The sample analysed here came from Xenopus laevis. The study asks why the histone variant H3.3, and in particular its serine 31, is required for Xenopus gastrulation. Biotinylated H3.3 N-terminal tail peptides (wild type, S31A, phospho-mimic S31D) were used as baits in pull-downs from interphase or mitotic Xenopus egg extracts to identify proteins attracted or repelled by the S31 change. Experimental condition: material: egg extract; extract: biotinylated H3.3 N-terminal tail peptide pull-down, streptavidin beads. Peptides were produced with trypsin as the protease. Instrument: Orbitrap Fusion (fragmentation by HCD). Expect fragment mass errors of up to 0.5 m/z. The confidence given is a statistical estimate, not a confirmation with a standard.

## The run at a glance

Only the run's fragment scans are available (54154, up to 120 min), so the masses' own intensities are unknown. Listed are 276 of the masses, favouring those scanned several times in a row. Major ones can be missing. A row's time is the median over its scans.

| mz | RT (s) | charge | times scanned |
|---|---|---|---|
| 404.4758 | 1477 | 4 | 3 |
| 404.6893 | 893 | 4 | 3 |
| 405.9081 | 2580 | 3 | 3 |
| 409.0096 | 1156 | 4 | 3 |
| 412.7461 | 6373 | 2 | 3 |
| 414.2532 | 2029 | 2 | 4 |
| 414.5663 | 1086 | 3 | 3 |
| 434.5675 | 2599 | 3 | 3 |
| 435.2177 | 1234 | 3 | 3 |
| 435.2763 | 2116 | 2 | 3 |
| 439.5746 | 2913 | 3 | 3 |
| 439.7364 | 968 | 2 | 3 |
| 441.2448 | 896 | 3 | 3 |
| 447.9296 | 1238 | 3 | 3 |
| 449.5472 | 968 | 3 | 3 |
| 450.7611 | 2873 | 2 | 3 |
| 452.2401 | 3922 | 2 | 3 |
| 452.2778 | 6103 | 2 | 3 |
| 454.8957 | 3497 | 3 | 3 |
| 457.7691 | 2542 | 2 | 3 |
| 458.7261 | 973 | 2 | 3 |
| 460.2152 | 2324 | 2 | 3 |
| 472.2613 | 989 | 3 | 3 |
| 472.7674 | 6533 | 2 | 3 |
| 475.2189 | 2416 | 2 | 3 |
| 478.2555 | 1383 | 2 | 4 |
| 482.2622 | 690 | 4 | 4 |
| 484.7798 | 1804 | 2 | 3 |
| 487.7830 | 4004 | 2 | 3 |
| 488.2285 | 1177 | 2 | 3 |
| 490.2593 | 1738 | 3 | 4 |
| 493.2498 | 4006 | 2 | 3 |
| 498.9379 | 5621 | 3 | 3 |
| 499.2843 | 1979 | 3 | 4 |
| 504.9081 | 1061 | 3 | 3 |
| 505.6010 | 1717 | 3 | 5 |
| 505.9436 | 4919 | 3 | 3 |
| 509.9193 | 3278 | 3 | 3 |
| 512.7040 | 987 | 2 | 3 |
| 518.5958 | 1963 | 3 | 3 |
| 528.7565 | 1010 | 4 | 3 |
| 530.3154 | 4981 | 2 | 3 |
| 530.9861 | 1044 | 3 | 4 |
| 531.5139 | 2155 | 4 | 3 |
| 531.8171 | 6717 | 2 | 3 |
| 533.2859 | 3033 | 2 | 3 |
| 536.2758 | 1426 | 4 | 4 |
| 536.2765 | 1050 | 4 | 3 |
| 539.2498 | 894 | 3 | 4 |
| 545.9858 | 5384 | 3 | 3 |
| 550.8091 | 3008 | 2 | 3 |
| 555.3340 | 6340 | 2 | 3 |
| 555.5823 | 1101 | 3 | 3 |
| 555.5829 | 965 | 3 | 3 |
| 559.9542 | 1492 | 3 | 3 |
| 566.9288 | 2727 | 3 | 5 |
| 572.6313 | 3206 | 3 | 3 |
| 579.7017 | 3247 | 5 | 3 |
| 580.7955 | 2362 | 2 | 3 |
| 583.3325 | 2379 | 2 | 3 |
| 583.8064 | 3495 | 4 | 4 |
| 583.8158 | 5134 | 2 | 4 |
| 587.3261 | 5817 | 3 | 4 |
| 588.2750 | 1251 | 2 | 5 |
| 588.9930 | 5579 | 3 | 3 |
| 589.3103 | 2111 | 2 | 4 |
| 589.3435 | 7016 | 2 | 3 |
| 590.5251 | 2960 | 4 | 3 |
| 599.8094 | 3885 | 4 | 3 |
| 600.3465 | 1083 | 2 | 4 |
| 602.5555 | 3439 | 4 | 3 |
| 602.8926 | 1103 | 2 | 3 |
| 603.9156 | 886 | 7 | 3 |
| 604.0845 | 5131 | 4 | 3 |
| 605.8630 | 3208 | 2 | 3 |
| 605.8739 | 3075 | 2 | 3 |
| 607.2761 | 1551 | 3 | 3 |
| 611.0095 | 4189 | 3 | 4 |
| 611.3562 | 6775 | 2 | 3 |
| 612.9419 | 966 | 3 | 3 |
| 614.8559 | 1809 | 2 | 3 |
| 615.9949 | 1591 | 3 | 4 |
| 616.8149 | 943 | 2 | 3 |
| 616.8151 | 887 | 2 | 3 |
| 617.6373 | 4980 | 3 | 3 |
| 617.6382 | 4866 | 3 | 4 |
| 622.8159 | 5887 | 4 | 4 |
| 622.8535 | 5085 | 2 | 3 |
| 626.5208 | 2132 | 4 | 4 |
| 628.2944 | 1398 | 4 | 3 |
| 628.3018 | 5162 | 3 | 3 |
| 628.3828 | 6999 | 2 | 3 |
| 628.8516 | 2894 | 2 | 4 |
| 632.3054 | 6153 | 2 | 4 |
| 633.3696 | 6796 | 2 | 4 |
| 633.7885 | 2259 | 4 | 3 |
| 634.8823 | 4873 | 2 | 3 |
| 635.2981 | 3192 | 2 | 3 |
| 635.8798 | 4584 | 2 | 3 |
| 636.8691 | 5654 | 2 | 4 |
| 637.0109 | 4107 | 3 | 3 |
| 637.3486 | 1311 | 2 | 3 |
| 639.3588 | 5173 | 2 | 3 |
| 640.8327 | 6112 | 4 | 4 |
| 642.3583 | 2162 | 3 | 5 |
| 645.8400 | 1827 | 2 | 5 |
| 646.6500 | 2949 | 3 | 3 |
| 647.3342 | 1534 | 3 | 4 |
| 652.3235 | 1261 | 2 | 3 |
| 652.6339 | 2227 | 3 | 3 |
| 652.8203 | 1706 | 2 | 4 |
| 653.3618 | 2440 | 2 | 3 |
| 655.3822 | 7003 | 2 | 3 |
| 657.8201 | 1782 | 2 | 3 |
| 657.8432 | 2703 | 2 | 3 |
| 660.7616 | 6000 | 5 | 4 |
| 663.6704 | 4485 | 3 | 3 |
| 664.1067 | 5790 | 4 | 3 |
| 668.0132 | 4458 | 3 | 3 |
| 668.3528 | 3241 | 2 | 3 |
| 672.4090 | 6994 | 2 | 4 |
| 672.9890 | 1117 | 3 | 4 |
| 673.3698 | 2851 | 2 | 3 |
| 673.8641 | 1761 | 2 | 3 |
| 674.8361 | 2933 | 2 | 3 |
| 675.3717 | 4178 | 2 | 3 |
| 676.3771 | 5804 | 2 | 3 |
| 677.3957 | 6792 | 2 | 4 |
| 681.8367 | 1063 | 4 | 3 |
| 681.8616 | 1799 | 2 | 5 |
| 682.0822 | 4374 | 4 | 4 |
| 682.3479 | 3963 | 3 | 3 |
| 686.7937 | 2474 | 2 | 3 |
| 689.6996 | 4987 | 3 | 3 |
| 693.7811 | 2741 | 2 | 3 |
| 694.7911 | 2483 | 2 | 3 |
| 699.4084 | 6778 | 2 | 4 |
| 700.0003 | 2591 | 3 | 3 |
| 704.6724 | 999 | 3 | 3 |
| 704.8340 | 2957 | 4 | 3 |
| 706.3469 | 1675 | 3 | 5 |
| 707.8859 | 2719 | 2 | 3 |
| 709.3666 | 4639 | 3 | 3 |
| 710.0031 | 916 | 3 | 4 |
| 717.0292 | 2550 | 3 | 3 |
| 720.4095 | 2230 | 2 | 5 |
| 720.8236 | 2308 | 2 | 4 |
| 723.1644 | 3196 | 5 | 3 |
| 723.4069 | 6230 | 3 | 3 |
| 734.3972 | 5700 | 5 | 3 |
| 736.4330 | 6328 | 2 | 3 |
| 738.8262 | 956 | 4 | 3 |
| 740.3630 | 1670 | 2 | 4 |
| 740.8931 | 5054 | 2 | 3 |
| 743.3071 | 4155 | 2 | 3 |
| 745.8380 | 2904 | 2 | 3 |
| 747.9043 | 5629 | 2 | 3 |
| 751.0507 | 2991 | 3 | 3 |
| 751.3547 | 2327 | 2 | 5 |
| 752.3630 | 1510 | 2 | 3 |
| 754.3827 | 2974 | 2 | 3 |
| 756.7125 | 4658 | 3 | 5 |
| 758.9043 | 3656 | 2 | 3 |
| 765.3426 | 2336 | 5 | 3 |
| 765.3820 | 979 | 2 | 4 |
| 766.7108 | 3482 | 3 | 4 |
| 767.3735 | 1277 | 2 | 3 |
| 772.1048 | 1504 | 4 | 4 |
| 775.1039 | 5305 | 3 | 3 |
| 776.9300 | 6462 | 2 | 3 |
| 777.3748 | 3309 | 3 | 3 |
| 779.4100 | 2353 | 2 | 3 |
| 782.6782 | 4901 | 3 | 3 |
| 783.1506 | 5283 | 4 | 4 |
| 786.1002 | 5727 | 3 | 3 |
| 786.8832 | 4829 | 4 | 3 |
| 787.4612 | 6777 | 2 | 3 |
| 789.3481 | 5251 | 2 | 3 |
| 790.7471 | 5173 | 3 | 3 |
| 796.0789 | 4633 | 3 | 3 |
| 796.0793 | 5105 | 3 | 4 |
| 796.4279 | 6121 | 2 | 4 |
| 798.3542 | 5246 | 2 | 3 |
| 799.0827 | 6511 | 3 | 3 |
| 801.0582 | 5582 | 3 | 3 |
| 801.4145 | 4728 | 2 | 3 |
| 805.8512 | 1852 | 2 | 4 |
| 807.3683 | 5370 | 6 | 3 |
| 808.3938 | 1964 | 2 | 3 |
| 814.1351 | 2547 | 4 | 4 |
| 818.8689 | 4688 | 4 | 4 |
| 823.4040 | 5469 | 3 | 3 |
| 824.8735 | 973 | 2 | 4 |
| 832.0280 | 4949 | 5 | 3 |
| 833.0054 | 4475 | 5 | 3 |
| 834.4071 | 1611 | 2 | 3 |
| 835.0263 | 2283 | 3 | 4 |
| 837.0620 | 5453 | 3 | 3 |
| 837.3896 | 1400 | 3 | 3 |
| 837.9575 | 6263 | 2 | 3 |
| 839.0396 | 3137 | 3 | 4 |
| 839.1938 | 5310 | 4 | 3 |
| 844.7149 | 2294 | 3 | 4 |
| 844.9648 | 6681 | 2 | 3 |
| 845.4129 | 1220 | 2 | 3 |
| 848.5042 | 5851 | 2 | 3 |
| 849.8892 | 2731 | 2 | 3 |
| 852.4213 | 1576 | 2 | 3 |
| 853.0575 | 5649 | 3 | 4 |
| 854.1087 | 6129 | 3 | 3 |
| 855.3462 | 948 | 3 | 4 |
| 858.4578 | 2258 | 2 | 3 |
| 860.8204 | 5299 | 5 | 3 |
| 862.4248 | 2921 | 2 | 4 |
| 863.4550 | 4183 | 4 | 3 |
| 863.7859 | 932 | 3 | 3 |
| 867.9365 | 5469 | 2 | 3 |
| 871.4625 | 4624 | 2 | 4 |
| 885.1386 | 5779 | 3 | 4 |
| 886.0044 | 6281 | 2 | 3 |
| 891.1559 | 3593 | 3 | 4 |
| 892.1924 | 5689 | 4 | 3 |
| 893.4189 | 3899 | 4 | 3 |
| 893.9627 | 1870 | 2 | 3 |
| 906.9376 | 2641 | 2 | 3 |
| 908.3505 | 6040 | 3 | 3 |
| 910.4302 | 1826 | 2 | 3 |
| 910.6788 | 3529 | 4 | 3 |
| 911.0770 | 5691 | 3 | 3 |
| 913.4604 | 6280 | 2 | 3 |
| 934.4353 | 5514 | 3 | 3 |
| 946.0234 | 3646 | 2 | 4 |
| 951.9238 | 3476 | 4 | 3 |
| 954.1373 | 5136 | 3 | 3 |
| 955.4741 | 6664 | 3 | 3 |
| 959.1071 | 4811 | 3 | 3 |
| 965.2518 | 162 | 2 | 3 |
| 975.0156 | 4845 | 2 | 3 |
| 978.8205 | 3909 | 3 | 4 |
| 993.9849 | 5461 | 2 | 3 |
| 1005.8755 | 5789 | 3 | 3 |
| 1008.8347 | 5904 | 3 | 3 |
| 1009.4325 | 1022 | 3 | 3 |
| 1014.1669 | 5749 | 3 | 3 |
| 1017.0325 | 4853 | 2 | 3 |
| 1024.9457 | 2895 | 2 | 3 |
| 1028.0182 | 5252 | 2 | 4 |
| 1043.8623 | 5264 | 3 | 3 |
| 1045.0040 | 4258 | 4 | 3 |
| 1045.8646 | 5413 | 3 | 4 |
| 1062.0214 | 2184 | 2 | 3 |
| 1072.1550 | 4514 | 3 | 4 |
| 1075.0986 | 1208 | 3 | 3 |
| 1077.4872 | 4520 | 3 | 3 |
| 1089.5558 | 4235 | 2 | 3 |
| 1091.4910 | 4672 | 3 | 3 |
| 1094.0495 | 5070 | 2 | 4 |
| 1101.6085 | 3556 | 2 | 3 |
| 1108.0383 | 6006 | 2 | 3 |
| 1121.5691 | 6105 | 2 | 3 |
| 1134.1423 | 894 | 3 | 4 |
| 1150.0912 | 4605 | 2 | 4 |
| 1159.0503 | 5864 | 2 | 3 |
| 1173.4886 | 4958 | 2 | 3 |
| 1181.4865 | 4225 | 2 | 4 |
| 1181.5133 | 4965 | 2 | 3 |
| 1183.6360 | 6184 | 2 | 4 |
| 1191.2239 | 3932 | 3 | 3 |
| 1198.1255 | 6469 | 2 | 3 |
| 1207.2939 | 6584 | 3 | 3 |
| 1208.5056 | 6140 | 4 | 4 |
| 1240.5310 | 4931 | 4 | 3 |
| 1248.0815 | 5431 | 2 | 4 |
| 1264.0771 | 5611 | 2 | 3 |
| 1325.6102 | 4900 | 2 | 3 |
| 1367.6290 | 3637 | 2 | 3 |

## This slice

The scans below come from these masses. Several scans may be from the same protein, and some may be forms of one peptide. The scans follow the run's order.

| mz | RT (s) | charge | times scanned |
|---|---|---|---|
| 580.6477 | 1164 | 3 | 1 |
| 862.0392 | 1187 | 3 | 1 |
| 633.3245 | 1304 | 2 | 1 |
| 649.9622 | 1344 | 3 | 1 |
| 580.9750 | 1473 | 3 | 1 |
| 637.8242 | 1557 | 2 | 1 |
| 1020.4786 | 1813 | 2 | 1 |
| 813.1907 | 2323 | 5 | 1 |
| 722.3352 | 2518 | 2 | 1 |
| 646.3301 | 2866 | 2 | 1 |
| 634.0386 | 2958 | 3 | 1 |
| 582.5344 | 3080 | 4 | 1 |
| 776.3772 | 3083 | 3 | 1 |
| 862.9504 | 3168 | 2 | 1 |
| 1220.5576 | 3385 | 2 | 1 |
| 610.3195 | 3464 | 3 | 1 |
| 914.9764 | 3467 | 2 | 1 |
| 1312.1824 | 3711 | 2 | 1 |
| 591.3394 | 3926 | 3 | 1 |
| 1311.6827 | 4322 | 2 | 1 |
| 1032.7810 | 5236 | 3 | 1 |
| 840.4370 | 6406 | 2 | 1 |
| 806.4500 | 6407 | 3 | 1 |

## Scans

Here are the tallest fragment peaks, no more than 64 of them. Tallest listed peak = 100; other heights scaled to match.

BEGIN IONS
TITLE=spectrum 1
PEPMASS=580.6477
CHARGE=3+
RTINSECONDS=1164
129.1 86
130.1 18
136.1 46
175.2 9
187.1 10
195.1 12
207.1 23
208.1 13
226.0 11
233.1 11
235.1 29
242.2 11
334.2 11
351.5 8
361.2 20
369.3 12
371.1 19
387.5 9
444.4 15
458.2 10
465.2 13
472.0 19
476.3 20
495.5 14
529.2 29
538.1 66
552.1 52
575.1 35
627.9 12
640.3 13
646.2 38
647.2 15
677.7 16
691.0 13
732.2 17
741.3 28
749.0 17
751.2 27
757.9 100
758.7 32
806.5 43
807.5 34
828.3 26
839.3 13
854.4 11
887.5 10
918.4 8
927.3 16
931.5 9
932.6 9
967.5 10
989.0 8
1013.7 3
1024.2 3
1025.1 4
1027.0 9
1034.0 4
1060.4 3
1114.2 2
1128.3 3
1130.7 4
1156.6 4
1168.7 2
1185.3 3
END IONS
Interpreted peaks: 175.2 -> y1, 361.2 -> y3, 476.3 -> y4, 575.1 -> y5, 646.2 -> y6, 887.5 -> y8, 444.4 -> y8^2+, 1130.7 -> y10, 757.9 -> y14^2+, 806.5 -> y15^2+, 538.1 -> y15^3+, 226.0 -> b2, 458.2 -> y4-H2O, 749.0 -> y14-H2O^2+, 647.2 -> y6 isotope
Top candidate: KPPASENELKAVDVSR
Conf.: 0.99

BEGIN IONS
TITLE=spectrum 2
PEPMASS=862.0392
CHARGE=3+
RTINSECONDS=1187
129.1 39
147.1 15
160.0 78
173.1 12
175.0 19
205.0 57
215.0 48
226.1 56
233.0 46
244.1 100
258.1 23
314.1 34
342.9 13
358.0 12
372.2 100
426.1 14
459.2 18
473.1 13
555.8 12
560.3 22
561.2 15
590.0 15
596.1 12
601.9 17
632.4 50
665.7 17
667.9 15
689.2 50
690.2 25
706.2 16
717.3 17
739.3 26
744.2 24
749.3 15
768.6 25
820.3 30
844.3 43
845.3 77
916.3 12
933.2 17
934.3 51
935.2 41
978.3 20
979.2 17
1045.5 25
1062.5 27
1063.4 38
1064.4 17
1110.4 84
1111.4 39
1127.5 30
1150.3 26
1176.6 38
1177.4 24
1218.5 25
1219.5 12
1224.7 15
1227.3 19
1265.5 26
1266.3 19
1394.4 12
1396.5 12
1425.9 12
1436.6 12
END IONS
Interpreted peaks: 147.1 -> y1, 244.1 -> y2, 372.2 -> y3, 459.2 -> y4, 560.3 -> y5, 689.2 -> y6, 820.3 -> y7, 934.3 -> y8, 1063.4 -> y9, 1150.3 -> y10, 1265.5 -> y11, 1394.4 -> y12, 665.7 -> y17^3+, 1176.6 -> y20^2+, 1227.3 -> y21^2+, 233.0 -> b2, 129.1 -> y1-H2O, 226.1 -> y2-H2O, 215.0 -> b2-H2O, 314.1 -> b3-H2O, 205.0 -> a2, 916.3 -> b8-NH3 or y8-H2O, 1062.5 -> y18^2+ or b9, 1218.5 -> y21-NH3^2+ or y21-H2O^2+, 690.2 -> y6 isotope, 1064.4 -> y9 isotope, 1266.3 -> y11 isotope
Top candidate: MTVEEKSQEQEDSENMETSQPK
Conf.: 0.99

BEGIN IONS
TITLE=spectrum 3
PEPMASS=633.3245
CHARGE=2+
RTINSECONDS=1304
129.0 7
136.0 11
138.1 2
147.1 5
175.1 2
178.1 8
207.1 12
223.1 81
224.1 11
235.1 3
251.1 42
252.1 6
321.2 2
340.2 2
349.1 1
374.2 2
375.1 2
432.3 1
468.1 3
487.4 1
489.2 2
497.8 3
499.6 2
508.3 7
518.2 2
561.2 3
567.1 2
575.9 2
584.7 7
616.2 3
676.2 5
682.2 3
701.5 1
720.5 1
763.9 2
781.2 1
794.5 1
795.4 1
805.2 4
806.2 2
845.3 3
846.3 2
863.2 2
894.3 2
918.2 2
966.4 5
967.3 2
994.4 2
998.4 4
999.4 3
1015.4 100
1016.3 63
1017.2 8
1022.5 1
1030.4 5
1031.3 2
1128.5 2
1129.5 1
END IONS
Interpreted peaks: 175.1 -> y1, 676.2 -> y5, 805.2 -> y6, 1015.4 -> y8, 508.3 -> y8^2+, 251.1 -> b2, 136.0 -> y2-H2O^2+, 998.4 -> y8-NH3, 223.1 -> a2, 806.2 -> y6 isotope, 999.4 -> y8-NH3 isotope, 1016.3 -> y8 isotope
Top candidate: HIPLEQMQNR
Conf.: 0.99

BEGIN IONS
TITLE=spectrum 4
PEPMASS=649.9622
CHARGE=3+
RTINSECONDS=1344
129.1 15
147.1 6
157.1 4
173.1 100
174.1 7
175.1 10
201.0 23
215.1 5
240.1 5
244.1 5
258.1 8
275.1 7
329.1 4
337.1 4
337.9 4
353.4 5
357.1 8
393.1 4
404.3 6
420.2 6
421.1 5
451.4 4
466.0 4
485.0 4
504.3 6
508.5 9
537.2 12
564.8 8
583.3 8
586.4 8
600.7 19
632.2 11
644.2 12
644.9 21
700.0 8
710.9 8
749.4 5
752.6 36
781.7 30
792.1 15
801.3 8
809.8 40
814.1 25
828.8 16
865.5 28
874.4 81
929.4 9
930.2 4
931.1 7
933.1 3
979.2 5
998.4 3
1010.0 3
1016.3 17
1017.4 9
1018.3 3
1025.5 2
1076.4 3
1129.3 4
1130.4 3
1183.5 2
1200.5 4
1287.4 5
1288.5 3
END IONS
Interpreted peaks: 175.1 -> y1, 420.2 -> y3, 275.1 -> y4^2+, 792.1 -> y6, 929.4 -> y7, 1016.3 -> y8, 508.5 -> y8^2+, 1129.3 -> y9, 1200.5 -> y10, 600.7 -> y10^2+, 1287.4 -> y11, 752.6 -> y13^2+, 809.8 -> y14^2+, 874.4 -> y15^2+, 931.1 -> y16^2+, 201.0 -> b2, 157.1 -> y1-H2O, 998.4 -> y8-H2O, 1183.5 -> y10-NH3, 865.5 -> y15-H2O^2+, 173.1 -> a2, 930.2 -> y7 isotope, 1017.4 -> y8 isotope, 1130.4 -> y9 isotope, 1288.5 -> y11 isotope
Top candidate: SLEDSESALSHDKENMR
Conf.: 0.99

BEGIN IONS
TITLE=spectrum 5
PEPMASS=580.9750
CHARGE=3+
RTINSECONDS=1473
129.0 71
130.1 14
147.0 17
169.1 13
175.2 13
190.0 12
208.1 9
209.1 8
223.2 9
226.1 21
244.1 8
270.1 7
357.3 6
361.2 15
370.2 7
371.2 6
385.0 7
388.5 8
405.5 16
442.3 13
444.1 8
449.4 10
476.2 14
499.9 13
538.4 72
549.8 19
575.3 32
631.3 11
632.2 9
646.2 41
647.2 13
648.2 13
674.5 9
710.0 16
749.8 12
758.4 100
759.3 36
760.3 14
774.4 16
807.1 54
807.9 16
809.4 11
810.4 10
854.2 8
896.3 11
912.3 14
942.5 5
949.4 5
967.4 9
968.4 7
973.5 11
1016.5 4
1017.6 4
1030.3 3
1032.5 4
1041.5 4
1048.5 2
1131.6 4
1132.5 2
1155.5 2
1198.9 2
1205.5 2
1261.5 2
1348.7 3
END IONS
Interpreted peaks: 175.2 -> y1, 361.2 -> y3, 476.2 -> y4, 575.3 -> y5, 646.2 -> y6, 774.4 -> y7, 1016.5 -> y9, 1131.6 -> y10, 631.3 -> y11^2+, 674.5 -> y12^2+, 710.0 -> y13^2+, 758.4 -> y14^2+, 807.1 -> y15^2+, 538.4 -> y15^3+, 226.1 -> b2, 967.4 -> b9, 244.1 -> y2-H2O, 208.1 -> b2-H2O, 949.4 -> b9-H2O, 444.1 -> y8^2+ or y12-H2O^3+, 499.9 -> y9-H2O^2+ or y14-H2O^3+, 749.8 -> y14-NH3^2+ or y14-H2O^2+, 647.2 -> y6 isotope, 968.4 -> b9 isotope, 1132.5 -> y10 isotope
Top candidate: KPPASEDELKAVDVSR
Conf.: 0.99

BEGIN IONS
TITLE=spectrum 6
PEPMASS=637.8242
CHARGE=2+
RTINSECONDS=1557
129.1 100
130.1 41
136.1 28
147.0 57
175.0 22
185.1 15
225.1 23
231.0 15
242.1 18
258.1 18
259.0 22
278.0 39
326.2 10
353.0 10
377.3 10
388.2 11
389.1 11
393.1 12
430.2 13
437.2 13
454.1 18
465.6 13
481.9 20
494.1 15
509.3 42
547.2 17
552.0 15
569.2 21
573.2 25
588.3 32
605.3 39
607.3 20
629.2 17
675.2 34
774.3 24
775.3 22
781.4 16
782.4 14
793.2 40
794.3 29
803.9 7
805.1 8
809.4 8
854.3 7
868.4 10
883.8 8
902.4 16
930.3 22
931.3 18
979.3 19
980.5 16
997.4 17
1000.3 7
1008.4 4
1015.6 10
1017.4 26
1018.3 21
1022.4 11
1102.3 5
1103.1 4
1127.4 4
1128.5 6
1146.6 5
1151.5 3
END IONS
Interpreted peaks: 147.0 -> y1, 278.0 -> y2, 494.1 -> y4, 607.3 -> y5, 793.2 -> y7, 930.3 -> y8, 465.6 -> y8^2+, 1017.4 -> y9, 509.3 -> y9^2+, 258.1 -> b3, 569.2 -> b6, 781.4 -> b8, 868.4 -> b9, 997.4 -> b10, 1128.5 -> b11, 129.1 -> y1-H2O, 389.1 -> y3-H2O, 1000.3 -> y9-NH3, 979.3 -> b10-H2O, 454.1 -> a5, 1018.3 -> y9 isotope
Top candidate: SGISHSVLSEMK
Conf.: 0.99

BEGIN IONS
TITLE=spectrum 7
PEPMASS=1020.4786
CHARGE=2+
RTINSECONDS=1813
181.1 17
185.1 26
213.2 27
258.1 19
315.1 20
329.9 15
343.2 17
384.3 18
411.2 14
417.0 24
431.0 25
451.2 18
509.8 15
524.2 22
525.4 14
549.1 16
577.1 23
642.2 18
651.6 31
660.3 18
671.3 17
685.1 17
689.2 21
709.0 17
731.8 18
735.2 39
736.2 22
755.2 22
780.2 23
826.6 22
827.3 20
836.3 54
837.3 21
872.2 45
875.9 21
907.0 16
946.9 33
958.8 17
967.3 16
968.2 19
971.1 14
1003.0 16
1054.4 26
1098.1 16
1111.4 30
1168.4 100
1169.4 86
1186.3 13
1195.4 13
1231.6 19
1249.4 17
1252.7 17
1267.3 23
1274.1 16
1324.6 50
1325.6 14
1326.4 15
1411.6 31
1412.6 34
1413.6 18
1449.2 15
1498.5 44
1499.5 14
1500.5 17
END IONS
Interpreted peaks: 577.1 -> y6, 735.2 -> y8, 836.3 -> y9, 967.3 -> y10, 1054.4 -> y11, 1111.4 -> y12, 1168.4 -> y13, 1267.3 -> y14, 1324.6 -> y15, 1411.6 -> y16, 1498.5 -> y17, 213.2 -> b2, 872.2 -> b10, 258.1 -> y2-NH3, 660.3 -> y7-H2O, 524.2 -> b6-H2O, 755.2 -> b9-H2O, 185.1 -> a2, 736.2 -> y8 isotope, 837.3 -> y9 isotope, 1169.4 -> y13 isotope, 1325.6 -> y15 isotope, 1412.6 -> y16 isotope, 1499.5 -> y17 isotope
Top candidate: LVSGGQSSGVGGSMTGTGGGMQK
Conf.: 0.99

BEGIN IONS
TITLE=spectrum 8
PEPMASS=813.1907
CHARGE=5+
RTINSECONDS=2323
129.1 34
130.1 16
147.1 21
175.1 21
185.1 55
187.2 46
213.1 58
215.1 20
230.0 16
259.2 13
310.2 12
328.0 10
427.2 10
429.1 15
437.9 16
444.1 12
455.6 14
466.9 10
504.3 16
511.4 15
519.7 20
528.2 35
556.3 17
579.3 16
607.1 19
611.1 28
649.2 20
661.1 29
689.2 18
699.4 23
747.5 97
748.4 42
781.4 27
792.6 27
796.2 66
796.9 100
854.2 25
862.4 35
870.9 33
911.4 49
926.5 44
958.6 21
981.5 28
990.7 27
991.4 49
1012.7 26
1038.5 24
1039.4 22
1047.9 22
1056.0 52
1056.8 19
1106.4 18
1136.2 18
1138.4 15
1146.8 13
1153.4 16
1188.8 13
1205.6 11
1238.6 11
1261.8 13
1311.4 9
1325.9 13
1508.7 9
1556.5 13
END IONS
Interpreted peaks: no ion series assigned
Top candidate: no peptide assigned

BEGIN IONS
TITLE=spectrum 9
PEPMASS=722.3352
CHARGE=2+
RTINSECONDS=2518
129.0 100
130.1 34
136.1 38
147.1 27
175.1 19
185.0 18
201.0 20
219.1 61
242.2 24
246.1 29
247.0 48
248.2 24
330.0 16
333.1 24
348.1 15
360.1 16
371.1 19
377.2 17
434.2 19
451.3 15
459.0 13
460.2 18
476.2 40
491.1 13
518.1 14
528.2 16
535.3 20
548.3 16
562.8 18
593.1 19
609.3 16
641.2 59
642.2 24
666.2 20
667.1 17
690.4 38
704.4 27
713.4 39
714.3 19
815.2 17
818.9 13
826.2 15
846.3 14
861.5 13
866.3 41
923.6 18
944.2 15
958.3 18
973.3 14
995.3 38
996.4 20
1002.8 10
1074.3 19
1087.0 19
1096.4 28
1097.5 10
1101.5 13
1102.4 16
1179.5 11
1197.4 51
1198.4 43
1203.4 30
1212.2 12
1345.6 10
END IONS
Interpreted peaks: 147.1 -> y1, 333.1 -> y2, 434.2 -> y3, 535.3 -> y4, 866.3 -> y7, 995.3 -> y8, 1096.4 -> y9, 1197.4 -> y10, 247.0 -> b2, 348.1 -> b3, 129.0 -> y1-H2O, 1179.5 -> y10-H2O, 219.1 -> a2, 713.4 -> prec-H2O^2+, 996.4 -> y8 isotope, 1097.5 -> y9 isotope, 1198.4 -> y10 isotope
Top candidate: VFTTESEDTTWK
Conf.: 0.99

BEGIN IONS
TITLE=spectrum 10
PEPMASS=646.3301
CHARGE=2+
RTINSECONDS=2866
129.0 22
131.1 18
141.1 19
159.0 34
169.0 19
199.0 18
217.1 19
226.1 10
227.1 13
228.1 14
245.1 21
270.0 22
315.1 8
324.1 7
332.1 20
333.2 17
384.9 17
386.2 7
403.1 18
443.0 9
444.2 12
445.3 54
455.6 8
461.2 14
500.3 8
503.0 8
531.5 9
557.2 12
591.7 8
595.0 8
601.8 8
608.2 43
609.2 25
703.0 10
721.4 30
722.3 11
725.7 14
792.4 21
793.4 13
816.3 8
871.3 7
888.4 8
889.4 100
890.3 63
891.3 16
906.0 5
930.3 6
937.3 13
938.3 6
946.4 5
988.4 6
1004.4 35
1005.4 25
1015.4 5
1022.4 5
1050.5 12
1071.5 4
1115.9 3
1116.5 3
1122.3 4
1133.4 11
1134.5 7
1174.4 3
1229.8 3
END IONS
Interpreted peaks: 333.2 -> y3, 461.2 -> y4, 608.2 -> y5, 721.4 -> y6, 792.4 -> y7, 889.4 -> y8, 445.3 -> y8^2+, 1004.4 -> y9, 503.0 -> y9^2+, 1133.4 -> y10, 159.0 -> b2, 403.1 -> b4, 129.0 -> y1-H2O, 228.1 -> y2-H2O, 315.1 -> y3-H2O, 444.2 -> y4-NH3, 871.3 -> y8-H2O, 1116.5 -> y10-NH3, 141.1 -> b2-H2O, 270.0 -> b3-H2O, 131.1 -> a2, 722.3 -> y6 isotope, 793.4 -> y7 isotope, 890.3 -> y8 isotope, 1005.4 -> y9 isotope, 1134.5 -> y10 isotope
Top candidate: ASEDPAIFQSVK
Conf.: 0.99

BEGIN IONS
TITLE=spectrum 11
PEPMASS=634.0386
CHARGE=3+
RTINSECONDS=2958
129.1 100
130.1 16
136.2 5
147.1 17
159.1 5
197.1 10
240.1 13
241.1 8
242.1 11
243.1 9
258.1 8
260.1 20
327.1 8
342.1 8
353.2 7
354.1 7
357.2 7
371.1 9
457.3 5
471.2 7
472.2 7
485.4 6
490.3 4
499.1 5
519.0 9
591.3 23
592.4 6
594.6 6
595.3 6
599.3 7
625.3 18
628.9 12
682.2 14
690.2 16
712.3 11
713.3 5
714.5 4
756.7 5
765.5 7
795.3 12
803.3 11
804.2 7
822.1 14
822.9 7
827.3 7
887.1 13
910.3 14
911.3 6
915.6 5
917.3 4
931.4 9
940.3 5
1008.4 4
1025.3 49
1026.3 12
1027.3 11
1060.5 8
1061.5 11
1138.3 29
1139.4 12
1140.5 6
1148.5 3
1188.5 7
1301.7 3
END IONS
Interpreted peaks: 147.1 -> y1, 260.1 -> y2, 490.3 -> y4, 591.3 -> y5, 690.2 -> y6, 803.3 -> y7, 931.4 -> y8, 1060.5 -> y9, 1188.5 -> y10, 594.6 -> y10^2+, 1301.7 -> y11, 765.5 -> y13^2+, 822.1 -> y14^2+, 258.1 -> b2, 371.1 -> b3, 599.3 -> b5, 712.3 -> b6, 485.4 -> b8^2+, 129.1 -> y1-H2O, 242.1 -> y2-H2O, 457.3 -> y8-H2O^2+, 240.1 -> b2-H2O, 353.2 -> b3-H2O, 592.4 -> y5 isotope, 713.3 -> b6 isotope, 804.2 -> y7 isotope
Top candidate: KEIEVLKEQIVTTEIK
Conf.: 0.99

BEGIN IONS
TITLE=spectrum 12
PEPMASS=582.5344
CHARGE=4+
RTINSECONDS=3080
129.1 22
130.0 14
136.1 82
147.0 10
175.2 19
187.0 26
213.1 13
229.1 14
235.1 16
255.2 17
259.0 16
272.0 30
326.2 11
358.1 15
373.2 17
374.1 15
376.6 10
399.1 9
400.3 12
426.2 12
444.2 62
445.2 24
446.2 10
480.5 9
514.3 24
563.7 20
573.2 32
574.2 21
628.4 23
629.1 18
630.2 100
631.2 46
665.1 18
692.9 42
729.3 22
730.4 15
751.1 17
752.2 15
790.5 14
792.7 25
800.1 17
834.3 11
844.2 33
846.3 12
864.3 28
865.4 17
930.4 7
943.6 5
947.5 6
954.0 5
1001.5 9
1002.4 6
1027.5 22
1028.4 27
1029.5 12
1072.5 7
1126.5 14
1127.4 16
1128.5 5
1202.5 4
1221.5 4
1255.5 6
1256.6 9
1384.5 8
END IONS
Interpreted peaks: 175.2 -> y1, 272.0 -> y2, 373.2 -> y3, 187.0 -> y3^2+, 444.2 -> y4, 573.2 -> y5, 630.2 -> y6, 729.3 -> y7, 844.2 -> y8, 943.6 -> y9, 1072.5 -> y10, 751.1 -> b7, 864.3 -> b8, 1027.5 -> b9, 514.3 -> b9^2+, 1126.5 -> b10, 563.7 -> b10^2+, 1255.5 -> b11, 628.4 -> b11^2+, 1384.5 -> b12, 692.9 -> b12^2+, 800.1 -> b14^2+, 1028.4 -> b19^2+, 426.2 -> y4-H2O, 846.3 -> b8-H2O, 136.1 -> imm. Y, 445.2 -> y4 isotope, 631.2 -> y6 isotope, 865.4 -> b8 isotope
Top candidate: KHPDADSLYVEEVDVGEATPR
Conf.: 0.99

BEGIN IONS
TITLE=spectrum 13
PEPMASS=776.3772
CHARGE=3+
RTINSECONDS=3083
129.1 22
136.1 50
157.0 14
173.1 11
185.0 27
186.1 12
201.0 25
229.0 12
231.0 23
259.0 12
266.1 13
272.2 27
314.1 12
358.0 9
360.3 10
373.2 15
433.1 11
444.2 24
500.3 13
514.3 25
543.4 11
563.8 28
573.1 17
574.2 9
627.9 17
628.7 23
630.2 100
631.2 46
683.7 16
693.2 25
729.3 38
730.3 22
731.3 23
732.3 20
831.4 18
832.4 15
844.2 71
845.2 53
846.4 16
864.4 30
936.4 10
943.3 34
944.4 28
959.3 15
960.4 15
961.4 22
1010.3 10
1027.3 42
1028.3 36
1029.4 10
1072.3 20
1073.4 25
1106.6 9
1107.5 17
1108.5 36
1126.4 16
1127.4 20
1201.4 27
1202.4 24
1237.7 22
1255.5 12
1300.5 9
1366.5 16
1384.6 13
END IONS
Same neutral mass as scan 12, in a different charge state and at about the same time. Shared peaks include scan 12's y3, y4, y5, y6, y7, y8, y9 and y10.
Interpreted peaks: 272.2 -> y2, 373.2 -> y3, 444.2 -> y4, 573.1 -> y5, 630.2 -> y6, 729.3 -> y7, 844.2 -> y8, 943.3 -> y9, 1072.3 -> y10, 1201.4 -> y11, 1300.5 -> y12, 266.1 -> b2, 864.4 -> b8, 1027.3 -> b9, 514.3 -> b9^2+, 1126.4 -> b10, 563.8 -> b10^2+, 1255.5 -> b11, 1384.6 -> b12, 693.2 -> b12^2+, 157.0 -> y1-H2O, 1010.3 -> b9-NH3, 1108.5 -> b10-H2O, 1366.5 -> b12-H2O, 683.7 -> b12-H2O^2+, 628.7 -> b11^2+ or b17^3+, 136.1 -> imm. Y, 631.2 -> y6 isotope, 730.3 -> y7 isotope, 1202.4 -> y11 isotope
Top candidate: KHPDADSLYVEEVDVGEATPR
Conf.: 0.99

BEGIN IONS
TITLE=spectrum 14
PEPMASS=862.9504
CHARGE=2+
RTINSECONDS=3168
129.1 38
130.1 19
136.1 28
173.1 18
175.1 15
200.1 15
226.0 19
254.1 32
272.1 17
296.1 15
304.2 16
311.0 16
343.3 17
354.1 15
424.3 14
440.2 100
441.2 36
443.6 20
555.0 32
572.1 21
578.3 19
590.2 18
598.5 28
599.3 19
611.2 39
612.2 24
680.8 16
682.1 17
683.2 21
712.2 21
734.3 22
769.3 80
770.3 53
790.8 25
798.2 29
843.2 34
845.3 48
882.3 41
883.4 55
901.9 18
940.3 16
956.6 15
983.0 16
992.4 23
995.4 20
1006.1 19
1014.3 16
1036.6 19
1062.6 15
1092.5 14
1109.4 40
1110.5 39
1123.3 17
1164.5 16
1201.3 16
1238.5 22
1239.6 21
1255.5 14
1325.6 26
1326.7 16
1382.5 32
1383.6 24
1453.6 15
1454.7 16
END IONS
Interpreted peaks: 175.1 -> y1, 440.2 -> y4, 611.2 -> y6, 769.3 -> y8, 882.3 -> y9, 995.4 -> y10, 1109.4 -> y11, 555.0 -> y11^2+, 1238.5 -> y12, 1325.6 -> y13, 1382.5 -> y14, 1453.6 -> y15, 272.1 -> b3, 843.2 -> b9, 1092.5 -> y11-NH3, 712.2 -> b8-H2O, 441.2 -> y4 isotope, 1239.6 -> y12 isotope, 1326.7 -> y13 isotope, 1383.6 -> y14 isotope, 1454.7 -> y15 isotope
Top candidate: ASLAGSENLISAGNPPAR
Conf.: 0.99

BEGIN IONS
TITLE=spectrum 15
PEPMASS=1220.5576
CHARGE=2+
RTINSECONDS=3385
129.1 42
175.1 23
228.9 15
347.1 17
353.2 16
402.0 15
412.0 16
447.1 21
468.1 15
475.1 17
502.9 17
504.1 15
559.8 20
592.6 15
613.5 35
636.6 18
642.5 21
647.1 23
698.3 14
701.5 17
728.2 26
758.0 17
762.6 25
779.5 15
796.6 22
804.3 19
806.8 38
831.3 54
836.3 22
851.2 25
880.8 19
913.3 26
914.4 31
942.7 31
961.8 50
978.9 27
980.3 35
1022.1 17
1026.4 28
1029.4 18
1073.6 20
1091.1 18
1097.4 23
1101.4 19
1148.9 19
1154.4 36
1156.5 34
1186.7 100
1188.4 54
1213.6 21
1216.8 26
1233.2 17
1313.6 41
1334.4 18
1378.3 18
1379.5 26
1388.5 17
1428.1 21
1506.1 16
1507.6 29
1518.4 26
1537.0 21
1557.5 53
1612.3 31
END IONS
Interpreted peaks: no ion series assigned
Top candidate: unidentified

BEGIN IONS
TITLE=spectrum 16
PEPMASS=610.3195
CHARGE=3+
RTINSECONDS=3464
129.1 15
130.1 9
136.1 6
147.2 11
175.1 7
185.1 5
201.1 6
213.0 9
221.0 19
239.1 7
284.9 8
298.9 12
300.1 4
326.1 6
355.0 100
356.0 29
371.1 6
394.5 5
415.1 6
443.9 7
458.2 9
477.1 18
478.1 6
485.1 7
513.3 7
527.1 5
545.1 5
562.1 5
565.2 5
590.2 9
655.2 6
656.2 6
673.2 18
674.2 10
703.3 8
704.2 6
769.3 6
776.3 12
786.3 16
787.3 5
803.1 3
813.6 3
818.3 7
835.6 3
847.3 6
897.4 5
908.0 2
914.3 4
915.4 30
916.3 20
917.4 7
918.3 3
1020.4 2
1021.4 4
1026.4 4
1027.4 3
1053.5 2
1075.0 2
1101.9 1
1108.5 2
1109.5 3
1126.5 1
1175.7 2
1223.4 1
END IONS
Interpreted peaks: 147.2 -> y1, 477.1 -> y4, 239.1 -> y4^2+, 590.2 -> y5, 703.3 -> y6, 818.3 -> y7, 915.4 -> y8, 545.1 -> b4, 673.2 -> b5, 786.3 -> b6, 914.3 -> b7, 1126.5 -> b9, 129.1 -> y1-H2O, 1026.4 -> y9-NH3, 513.3 -> y9-H2O^2+, 213.0 -> b2-NH3, 527.1 -> b4-H2O, 655.2 -> b5-H2O, 656.2 -> b5-NH3, 769.3 -> b6-NH3, 458.2 -> y8^2+ or b7^2+, 478.1 -> y4 isotope, 674.2 -> b5 isotope, 787.3 -> b6 isotope, 916.3 -> y8 isotope, 1027.4 -> y9-NH3 isotope
Top candidate: KTWEQIQPDLLTNDK
Conf.: 0.99

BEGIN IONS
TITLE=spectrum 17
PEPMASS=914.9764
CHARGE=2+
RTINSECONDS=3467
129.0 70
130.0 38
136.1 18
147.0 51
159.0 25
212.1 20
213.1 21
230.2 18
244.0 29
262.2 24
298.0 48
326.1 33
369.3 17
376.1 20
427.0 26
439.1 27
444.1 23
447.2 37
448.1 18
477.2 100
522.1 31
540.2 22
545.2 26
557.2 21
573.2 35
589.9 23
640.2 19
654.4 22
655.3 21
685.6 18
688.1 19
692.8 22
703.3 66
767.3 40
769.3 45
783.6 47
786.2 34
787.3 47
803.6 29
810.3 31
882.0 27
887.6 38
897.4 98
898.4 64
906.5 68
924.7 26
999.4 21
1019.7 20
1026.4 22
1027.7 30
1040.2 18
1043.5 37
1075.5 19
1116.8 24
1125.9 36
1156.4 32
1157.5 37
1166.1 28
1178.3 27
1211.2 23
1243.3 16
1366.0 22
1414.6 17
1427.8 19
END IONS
The same neutral mass as scan 16, at another charge and at about the same time. The peaks in common include scan 16's b4, y1, y4 and y6.
Interpreted peaks: 147.0 -> y1, 262.2 -> y2, 376.1 -> y3, 477.2 -> y4, 703.3 -> y6, 1043.5 -> y9, 522.1 -> y9^2+, 1156.4 -> y10, 230.2 -> b2, 545.2 -> b4, 129.0 -> y1-H2O, 244.0 -> y2-H2O, 573.2 -> y5-NH3, 1026.4 -> y9-NH3, 212.1 -> b2-H2O, 213.1 -> b2-NH3, 769.3 -> b6-NH3, 897.4 -> b7-NH3 or y8-H2O, 159.0 -> imm. W
Top candidate: KTWEQIQPDLLTNDK
Conf.: 0.99

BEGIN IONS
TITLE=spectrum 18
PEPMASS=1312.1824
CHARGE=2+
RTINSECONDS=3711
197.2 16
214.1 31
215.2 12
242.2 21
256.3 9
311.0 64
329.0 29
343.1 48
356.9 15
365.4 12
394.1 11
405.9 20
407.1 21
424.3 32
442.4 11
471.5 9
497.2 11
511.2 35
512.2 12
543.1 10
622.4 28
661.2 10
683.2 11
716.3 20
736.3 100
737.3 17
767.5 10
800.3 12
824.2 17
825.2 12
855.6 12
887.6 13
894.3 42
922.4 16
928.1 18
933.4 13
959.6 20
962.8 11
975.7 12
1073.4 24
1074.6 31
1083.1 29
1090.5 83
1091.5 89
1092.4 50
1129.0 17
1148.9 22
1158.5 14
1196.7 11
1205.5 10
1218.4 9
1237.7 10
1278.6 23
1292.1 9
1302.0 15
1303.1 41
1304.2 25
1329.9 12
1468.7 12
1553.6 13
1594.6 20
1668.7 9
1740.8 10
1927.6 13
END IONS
Interpreted peaks: 343.1 -> y3, 511.2 -> y5, 736.3 -> y7, 894.3 -> y9, 1090.5 -> y11, 1278.6 -> y13, 1553.6 -> y16, 1091.5 -> y23^2+, 242.2 -> b2, 329.0 -> b3, 1073.4 -> y11-NH3, 311.0 -> b3-H2O, 424.3 -> b4-H2O, 214.1 -> a2, 1303.1 -> prec-H2O^2+, 512.2 -> y5 isotope, 737.3 -> y7 isotope
Top candidate: QISIPASTSANSSTSTPVSAPQPAPVK
Conf.: 0.90

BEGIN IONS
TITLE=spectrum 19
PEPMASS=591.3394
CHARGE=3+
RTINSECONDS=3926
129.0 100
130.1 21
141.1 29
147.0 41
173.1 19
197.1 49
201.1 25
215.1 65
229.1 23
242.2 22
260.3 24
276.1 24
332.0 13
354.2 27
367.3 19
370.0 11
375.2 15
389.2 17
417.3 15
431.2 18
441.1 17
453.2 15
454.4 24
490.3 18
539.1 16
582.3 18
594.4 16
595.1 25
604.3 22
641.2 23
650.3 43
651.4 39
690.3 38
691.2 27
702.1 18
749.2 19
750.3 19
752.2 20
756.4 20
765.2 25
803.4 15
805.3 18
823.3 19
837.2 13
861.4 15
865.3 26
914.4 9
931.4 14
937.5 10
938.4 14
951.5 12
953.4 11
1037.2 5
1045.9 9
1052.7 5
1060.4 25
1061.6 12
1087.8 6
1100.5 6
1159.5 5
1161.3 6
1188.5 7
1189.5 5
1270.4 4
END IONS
Relative to scan 11, the neutral mass is about 128.10 Da lighter. Recurring here: scan 11's y2, y4, y6, y7, y8, y9, y10 and y10^2+.
Interpreted peaks: 147.0 -> y1, 260.3 -> y2, 389.2 -> y3, 490.3 -> y4, 690.3 -> y6, 803.4 -> y7, 931.4 -> y8, 1060.4 -> y9, 1188.5 -> y10, 595.1 -> y10^2+, 129.0 -> y1-H2O, 354.2 -> b3-H2O, 823.3 -> b7-H2O, 582.3 -> b10-H2O^2+, 215.1 -> a2, 1061.6 -> y9 isotope, 1189.5 -> y10 isotope
Top candidate: EIEVLKEQIVTTEIK
Conf.: 0.99

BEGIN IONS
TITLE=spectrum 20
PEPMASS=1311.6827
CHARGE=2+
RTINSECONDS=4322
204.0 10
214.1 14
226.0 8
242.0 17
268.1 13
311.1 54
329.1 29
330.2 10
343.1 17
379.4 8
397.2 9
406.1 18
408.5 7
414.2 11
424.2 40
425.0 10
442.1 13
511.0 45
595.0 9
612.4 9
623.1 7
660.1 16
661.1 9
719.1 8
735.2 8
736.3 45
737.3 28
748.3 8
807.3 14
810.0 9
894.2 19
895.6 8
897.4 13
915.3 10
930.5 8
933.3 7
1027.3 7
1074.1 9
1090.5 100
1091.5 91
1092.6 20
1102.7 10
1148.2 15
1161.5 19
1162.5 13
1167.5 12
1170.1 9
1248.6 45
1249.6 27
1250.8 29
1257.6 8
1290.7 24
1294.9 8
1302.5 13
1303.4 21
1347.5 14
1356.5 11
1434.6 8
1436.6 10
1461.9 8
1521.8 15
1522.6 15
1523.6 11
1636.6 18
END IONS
Interpreted peaks: 343.1 -> y3, 414.2 -> y4, 511.0 -> y5, 736.3 -> y7, 807.3 -> y8, 894.2 -> y9, 1090.5 -> y11, 1161.5 -> y12, 1248.6 -> y13, 1347.5 -> y14, 1434.6 -> y15, 1521.8 -> y16, 1636.6 -> y17, 242.0 -> b2, 329.1 -> b3, 442.1 -> b4, 915.3 -> b9, 397.2 -> y4-NH3, 311.1 -> b3-H2O, 424.2 -> b4-H2O, 623.1 -> b6-NH3, 897.4 -> b9-H2O, 1257.6 -> b13-H2O, 1356.5 -> b14-H2O, 214.1 -> a2, 1302.5 -> prec-H2O^2+, 1162.5 -> y12 isotope, 1249.6 -> y13 isotope, 1522.6 -> y16 isotope
Top candidate: QISIPTSTSADSSVSAPVSAPQPAPVK
Conf.: 0.98

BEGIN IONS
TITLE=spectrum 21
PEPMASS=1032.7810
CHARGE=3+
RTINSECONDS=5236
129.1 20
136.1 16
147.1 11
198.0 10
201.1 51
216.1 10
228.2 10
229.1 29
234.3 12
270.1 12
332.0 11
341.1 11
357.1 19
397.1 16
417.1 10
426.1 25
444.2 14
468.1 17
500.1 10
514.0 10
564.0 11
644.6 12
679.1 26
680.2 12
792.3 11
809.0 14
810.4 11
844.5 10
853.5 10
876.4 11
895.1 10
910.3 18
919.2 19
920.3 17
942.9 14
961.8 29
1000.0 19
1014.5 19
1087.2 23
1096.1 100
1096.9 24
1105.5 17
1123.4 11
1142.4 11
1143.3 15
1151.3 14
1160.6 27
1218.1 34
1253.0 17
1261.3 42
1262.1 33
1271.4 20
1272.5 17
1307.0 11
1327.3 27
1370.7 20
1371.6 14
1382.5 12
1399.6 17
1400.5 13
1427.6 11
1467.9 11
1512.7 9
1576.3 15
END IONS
Interpreted peaks: 147.1 -> y1, 234.3 -> y2, 397.1 -> y3, 468.1 -> y4, 1142.4 -> y10, 1271.4 -> y11, 1399.6 -> y12, 1512.7 -> y13, 961.8 -> y16^2+, 1096.1 -> y19^2+, 1160.6 -> y20^2+, 1218.1 -> y21^2+, 1261.3 -> y22^2+, 1327.3 -> y23^2+, 1370.7 -> y24^2+, 229.1 -> b2, 357.1 -> b3, 444.2 -> b4, 1143.3 -> b20^2+, 129.1 -> y1-H2O, 216.1 -> y2-H2O, 1382.5 -> y12-NH3, 426.1 -> b4-H2O, 201.1 -> a2, 136.1 -> imm. Y, 1272.5 -> y11 isotope, 1400.5 -> y12 isotope
Top candidate: DLQSMSDEPGDFFDIKEESNENTAYSK
Conf.: 0.99

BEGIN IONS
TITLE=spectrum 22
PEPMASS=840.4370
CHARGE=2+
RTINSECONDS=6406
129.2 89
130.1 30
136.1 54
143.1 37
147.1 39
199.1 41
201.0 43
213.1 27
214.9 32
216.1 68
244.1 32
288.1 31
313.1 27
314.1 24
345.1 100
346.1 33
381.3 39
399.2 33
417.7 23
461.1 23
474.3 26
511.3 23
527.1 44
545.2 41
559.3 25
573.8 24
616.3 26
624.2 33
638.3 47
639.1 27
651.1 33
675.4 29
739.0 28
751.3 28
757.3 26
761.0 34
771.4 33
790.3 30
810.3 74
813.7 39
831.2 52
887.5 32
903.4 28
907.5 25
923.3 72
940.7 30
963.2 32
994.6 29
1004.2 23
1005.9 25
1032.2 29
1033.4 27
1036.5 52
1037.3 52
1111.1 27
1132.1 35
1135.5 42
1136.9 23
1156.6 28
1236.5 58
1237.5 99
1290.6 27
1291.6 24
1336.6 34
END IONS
Interpreted peaks: 147.1 -> y1, 638.3 -> y5, 810.3 -> y7, 923.3 -> y8, 1036.5 -> y9, 1135.5 -> y10, 1236.5 -> y11, 216.1 -> b2, 345.1 -> b3, 545.2 -> b5, 757.3 -> b7, 559.3 -> y10-H2O^2+, 527.1 -> b5-H2O, 616.3 -> a6, 831.2 -> prec-H2O^2+
Top candidate: TNEVTVLLGDSWFAK
Conf.: 0.99

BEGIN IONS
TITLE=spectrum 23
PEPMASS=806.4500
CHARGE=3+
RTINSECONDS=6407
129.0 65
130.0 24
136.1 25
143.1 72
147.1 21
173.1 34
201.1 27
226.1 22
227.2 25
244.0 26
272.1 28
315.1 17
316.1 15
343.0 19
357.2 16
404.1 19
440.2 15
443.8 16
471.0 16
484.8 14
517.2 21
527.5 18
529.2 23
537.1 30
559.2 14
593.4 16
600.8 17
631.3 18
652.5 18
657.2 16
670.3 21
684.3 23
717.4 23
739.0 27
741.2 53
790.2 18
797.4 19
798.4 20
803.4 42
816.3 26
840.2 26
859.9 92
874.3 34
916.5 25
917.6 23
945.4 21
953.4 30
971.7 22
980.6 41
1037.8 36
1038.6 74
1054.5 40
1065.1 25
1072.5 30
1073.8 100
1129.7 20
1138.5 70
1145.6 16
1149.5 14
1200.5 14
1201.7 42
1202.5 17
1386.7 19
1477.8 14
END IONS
Interpreted peaks: 147.1 -> y1, 404.1 -> y3, 517.2 -> y4, 717.4 -> y6, 816.3 -> y7, 1072.5 -> y9, 537.1 -> y9^2+, 1200.5 -> y10, 600.8 -> y10^2+, 657.2 -> y11^2+, 739.0 -> y12^2+, 803.4 -> y13^2+, 859.9 -> y14^2+, 916.5 -> y15^2+, 980.6 -> y16^2+, 1037.8 -> y17^2+, 1073.8 -> y18^2+, 1138.5 -> y19^2+, 143.1 -> b2, 272.1 -> b3, 343.0 -> b4, 129.0 -> y1-H2O, 798.4 -> y7-H2O, 971.7 -> y16-H2O^2+, 440.2 -> b5-H2O, 244.0 -> a3, 315.1 -> a4, 136.1 -> imm. Y
Top candidate: AAEADQIIEYLKQQVSLLKEK
Conf.: 0.99

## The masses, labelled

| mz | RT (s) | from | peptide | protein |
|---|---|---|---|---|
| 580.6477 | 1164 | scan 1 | KPPASENELKAVDVSR | a variant or close relative of aimp1.S |
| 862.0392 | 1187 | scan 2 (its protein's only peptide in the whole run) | MTVEEKSQEQEDSENMETSQPK | macrod2 (rests on one peptide) |
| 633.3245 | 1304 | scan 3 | HIPLEQMQNR | aimp1.S |
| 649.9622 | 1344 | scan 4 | SLEDSESALSHDKENMR | zc3h7b.L |
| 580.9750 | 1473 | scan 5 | KPPASEDELKAVDVSR | aimp1.S |
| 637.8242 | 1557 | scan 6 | SGISHSVLSEMK | ADP-ribosylation factor GTPase-activating protein 3 (A0A974HQB7) |
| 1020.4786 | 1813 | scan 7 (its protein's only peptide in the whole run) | LVSGGQSSGVGGSMTGTGGGMQK | taf6 (rests on one peptide) |
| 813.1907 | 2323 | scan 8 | no label | - |
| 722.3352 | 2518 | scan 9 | VFTTESEDTTWK | zc3h7b.L |
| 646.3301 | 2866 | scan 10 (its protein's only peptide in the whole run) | ASEDPAIFQSVK | pitpnb.S (rests on one peptide) |
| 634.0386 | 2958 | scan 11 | KEIEVLKEQIVTTEIK | aimp1.S |
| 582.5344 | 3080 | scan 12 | KHPDADSLYVEEVDVGEATPR | aimp1.S |
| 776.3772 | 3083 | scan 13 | KHPDADSLYVEEVDVGEATPR | aimp1.S |
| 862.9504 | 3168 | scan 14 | ASLAGSENLISAGNPPAR | ADP-ribosylation factor GTPase-activating protein 3 (A0A974HQB7) |
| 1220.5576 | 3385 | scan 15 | no label | - |
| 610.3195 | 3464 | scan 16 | KTWEQIQPDLLTNDK | aimp1.S |
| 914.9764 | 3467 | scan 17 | KTWEQIQPDLLTNDK | aimp1.S |
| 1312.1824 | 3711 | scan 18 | QISIPASTSANSSTSTPVSAPQPAPVK | a variant or close relative of aimp1.S |
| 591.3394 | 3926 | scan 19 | EIEVLKEQIVTTEIK | aimp1.S |
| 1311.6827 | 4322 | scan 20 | QISIPTSTSADSSVSAPVSAPQPAPVK | aimp1.S |
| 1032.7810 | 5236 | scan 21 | DLQSMSDEPGDFFDIKEESNENTAYSK | uri1.L |
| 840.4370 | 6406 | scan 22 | TNEVTVLLGDSWFAK | uri1.L |
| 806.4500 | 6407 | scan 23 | AAEADQIIEYLKQQVSLLKEK | a variant or close relative of aimp1.S |

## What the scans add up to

- Scans 1, 3, 5, 11, 12, 13, 16, 17, 18, 19, 20 and 23: 10 peptides of Aminoacyl tRNA synthetase complex-interacting multifunctional protein 1 S homeolog isoform X1 (aimp1.S, A0A8J0TR51) or of its close relatives.
- Scans 4 and 9: 2 peptides of MGC80522 protein (zc3h7b.L, Q6DCZ5). These scans cover residues 103-119 and 833-844 of its 920 residues.
- Scans 6 and 14: 2 peptides of ADP-ribosylation factor GTPase-activating protein 3 (XELAEV_18019735mg, A0A974HQB7). These scans cover residues 201-218 and 325-336 of its 532 residues.
- Scans 21 and 22: 2 peptides of Protein phosphatase 1 regulatory subunit 19 (uri1.L, A0A1L8GL91). These scans cover residues 79-93 and 133-159 of its 493 residues.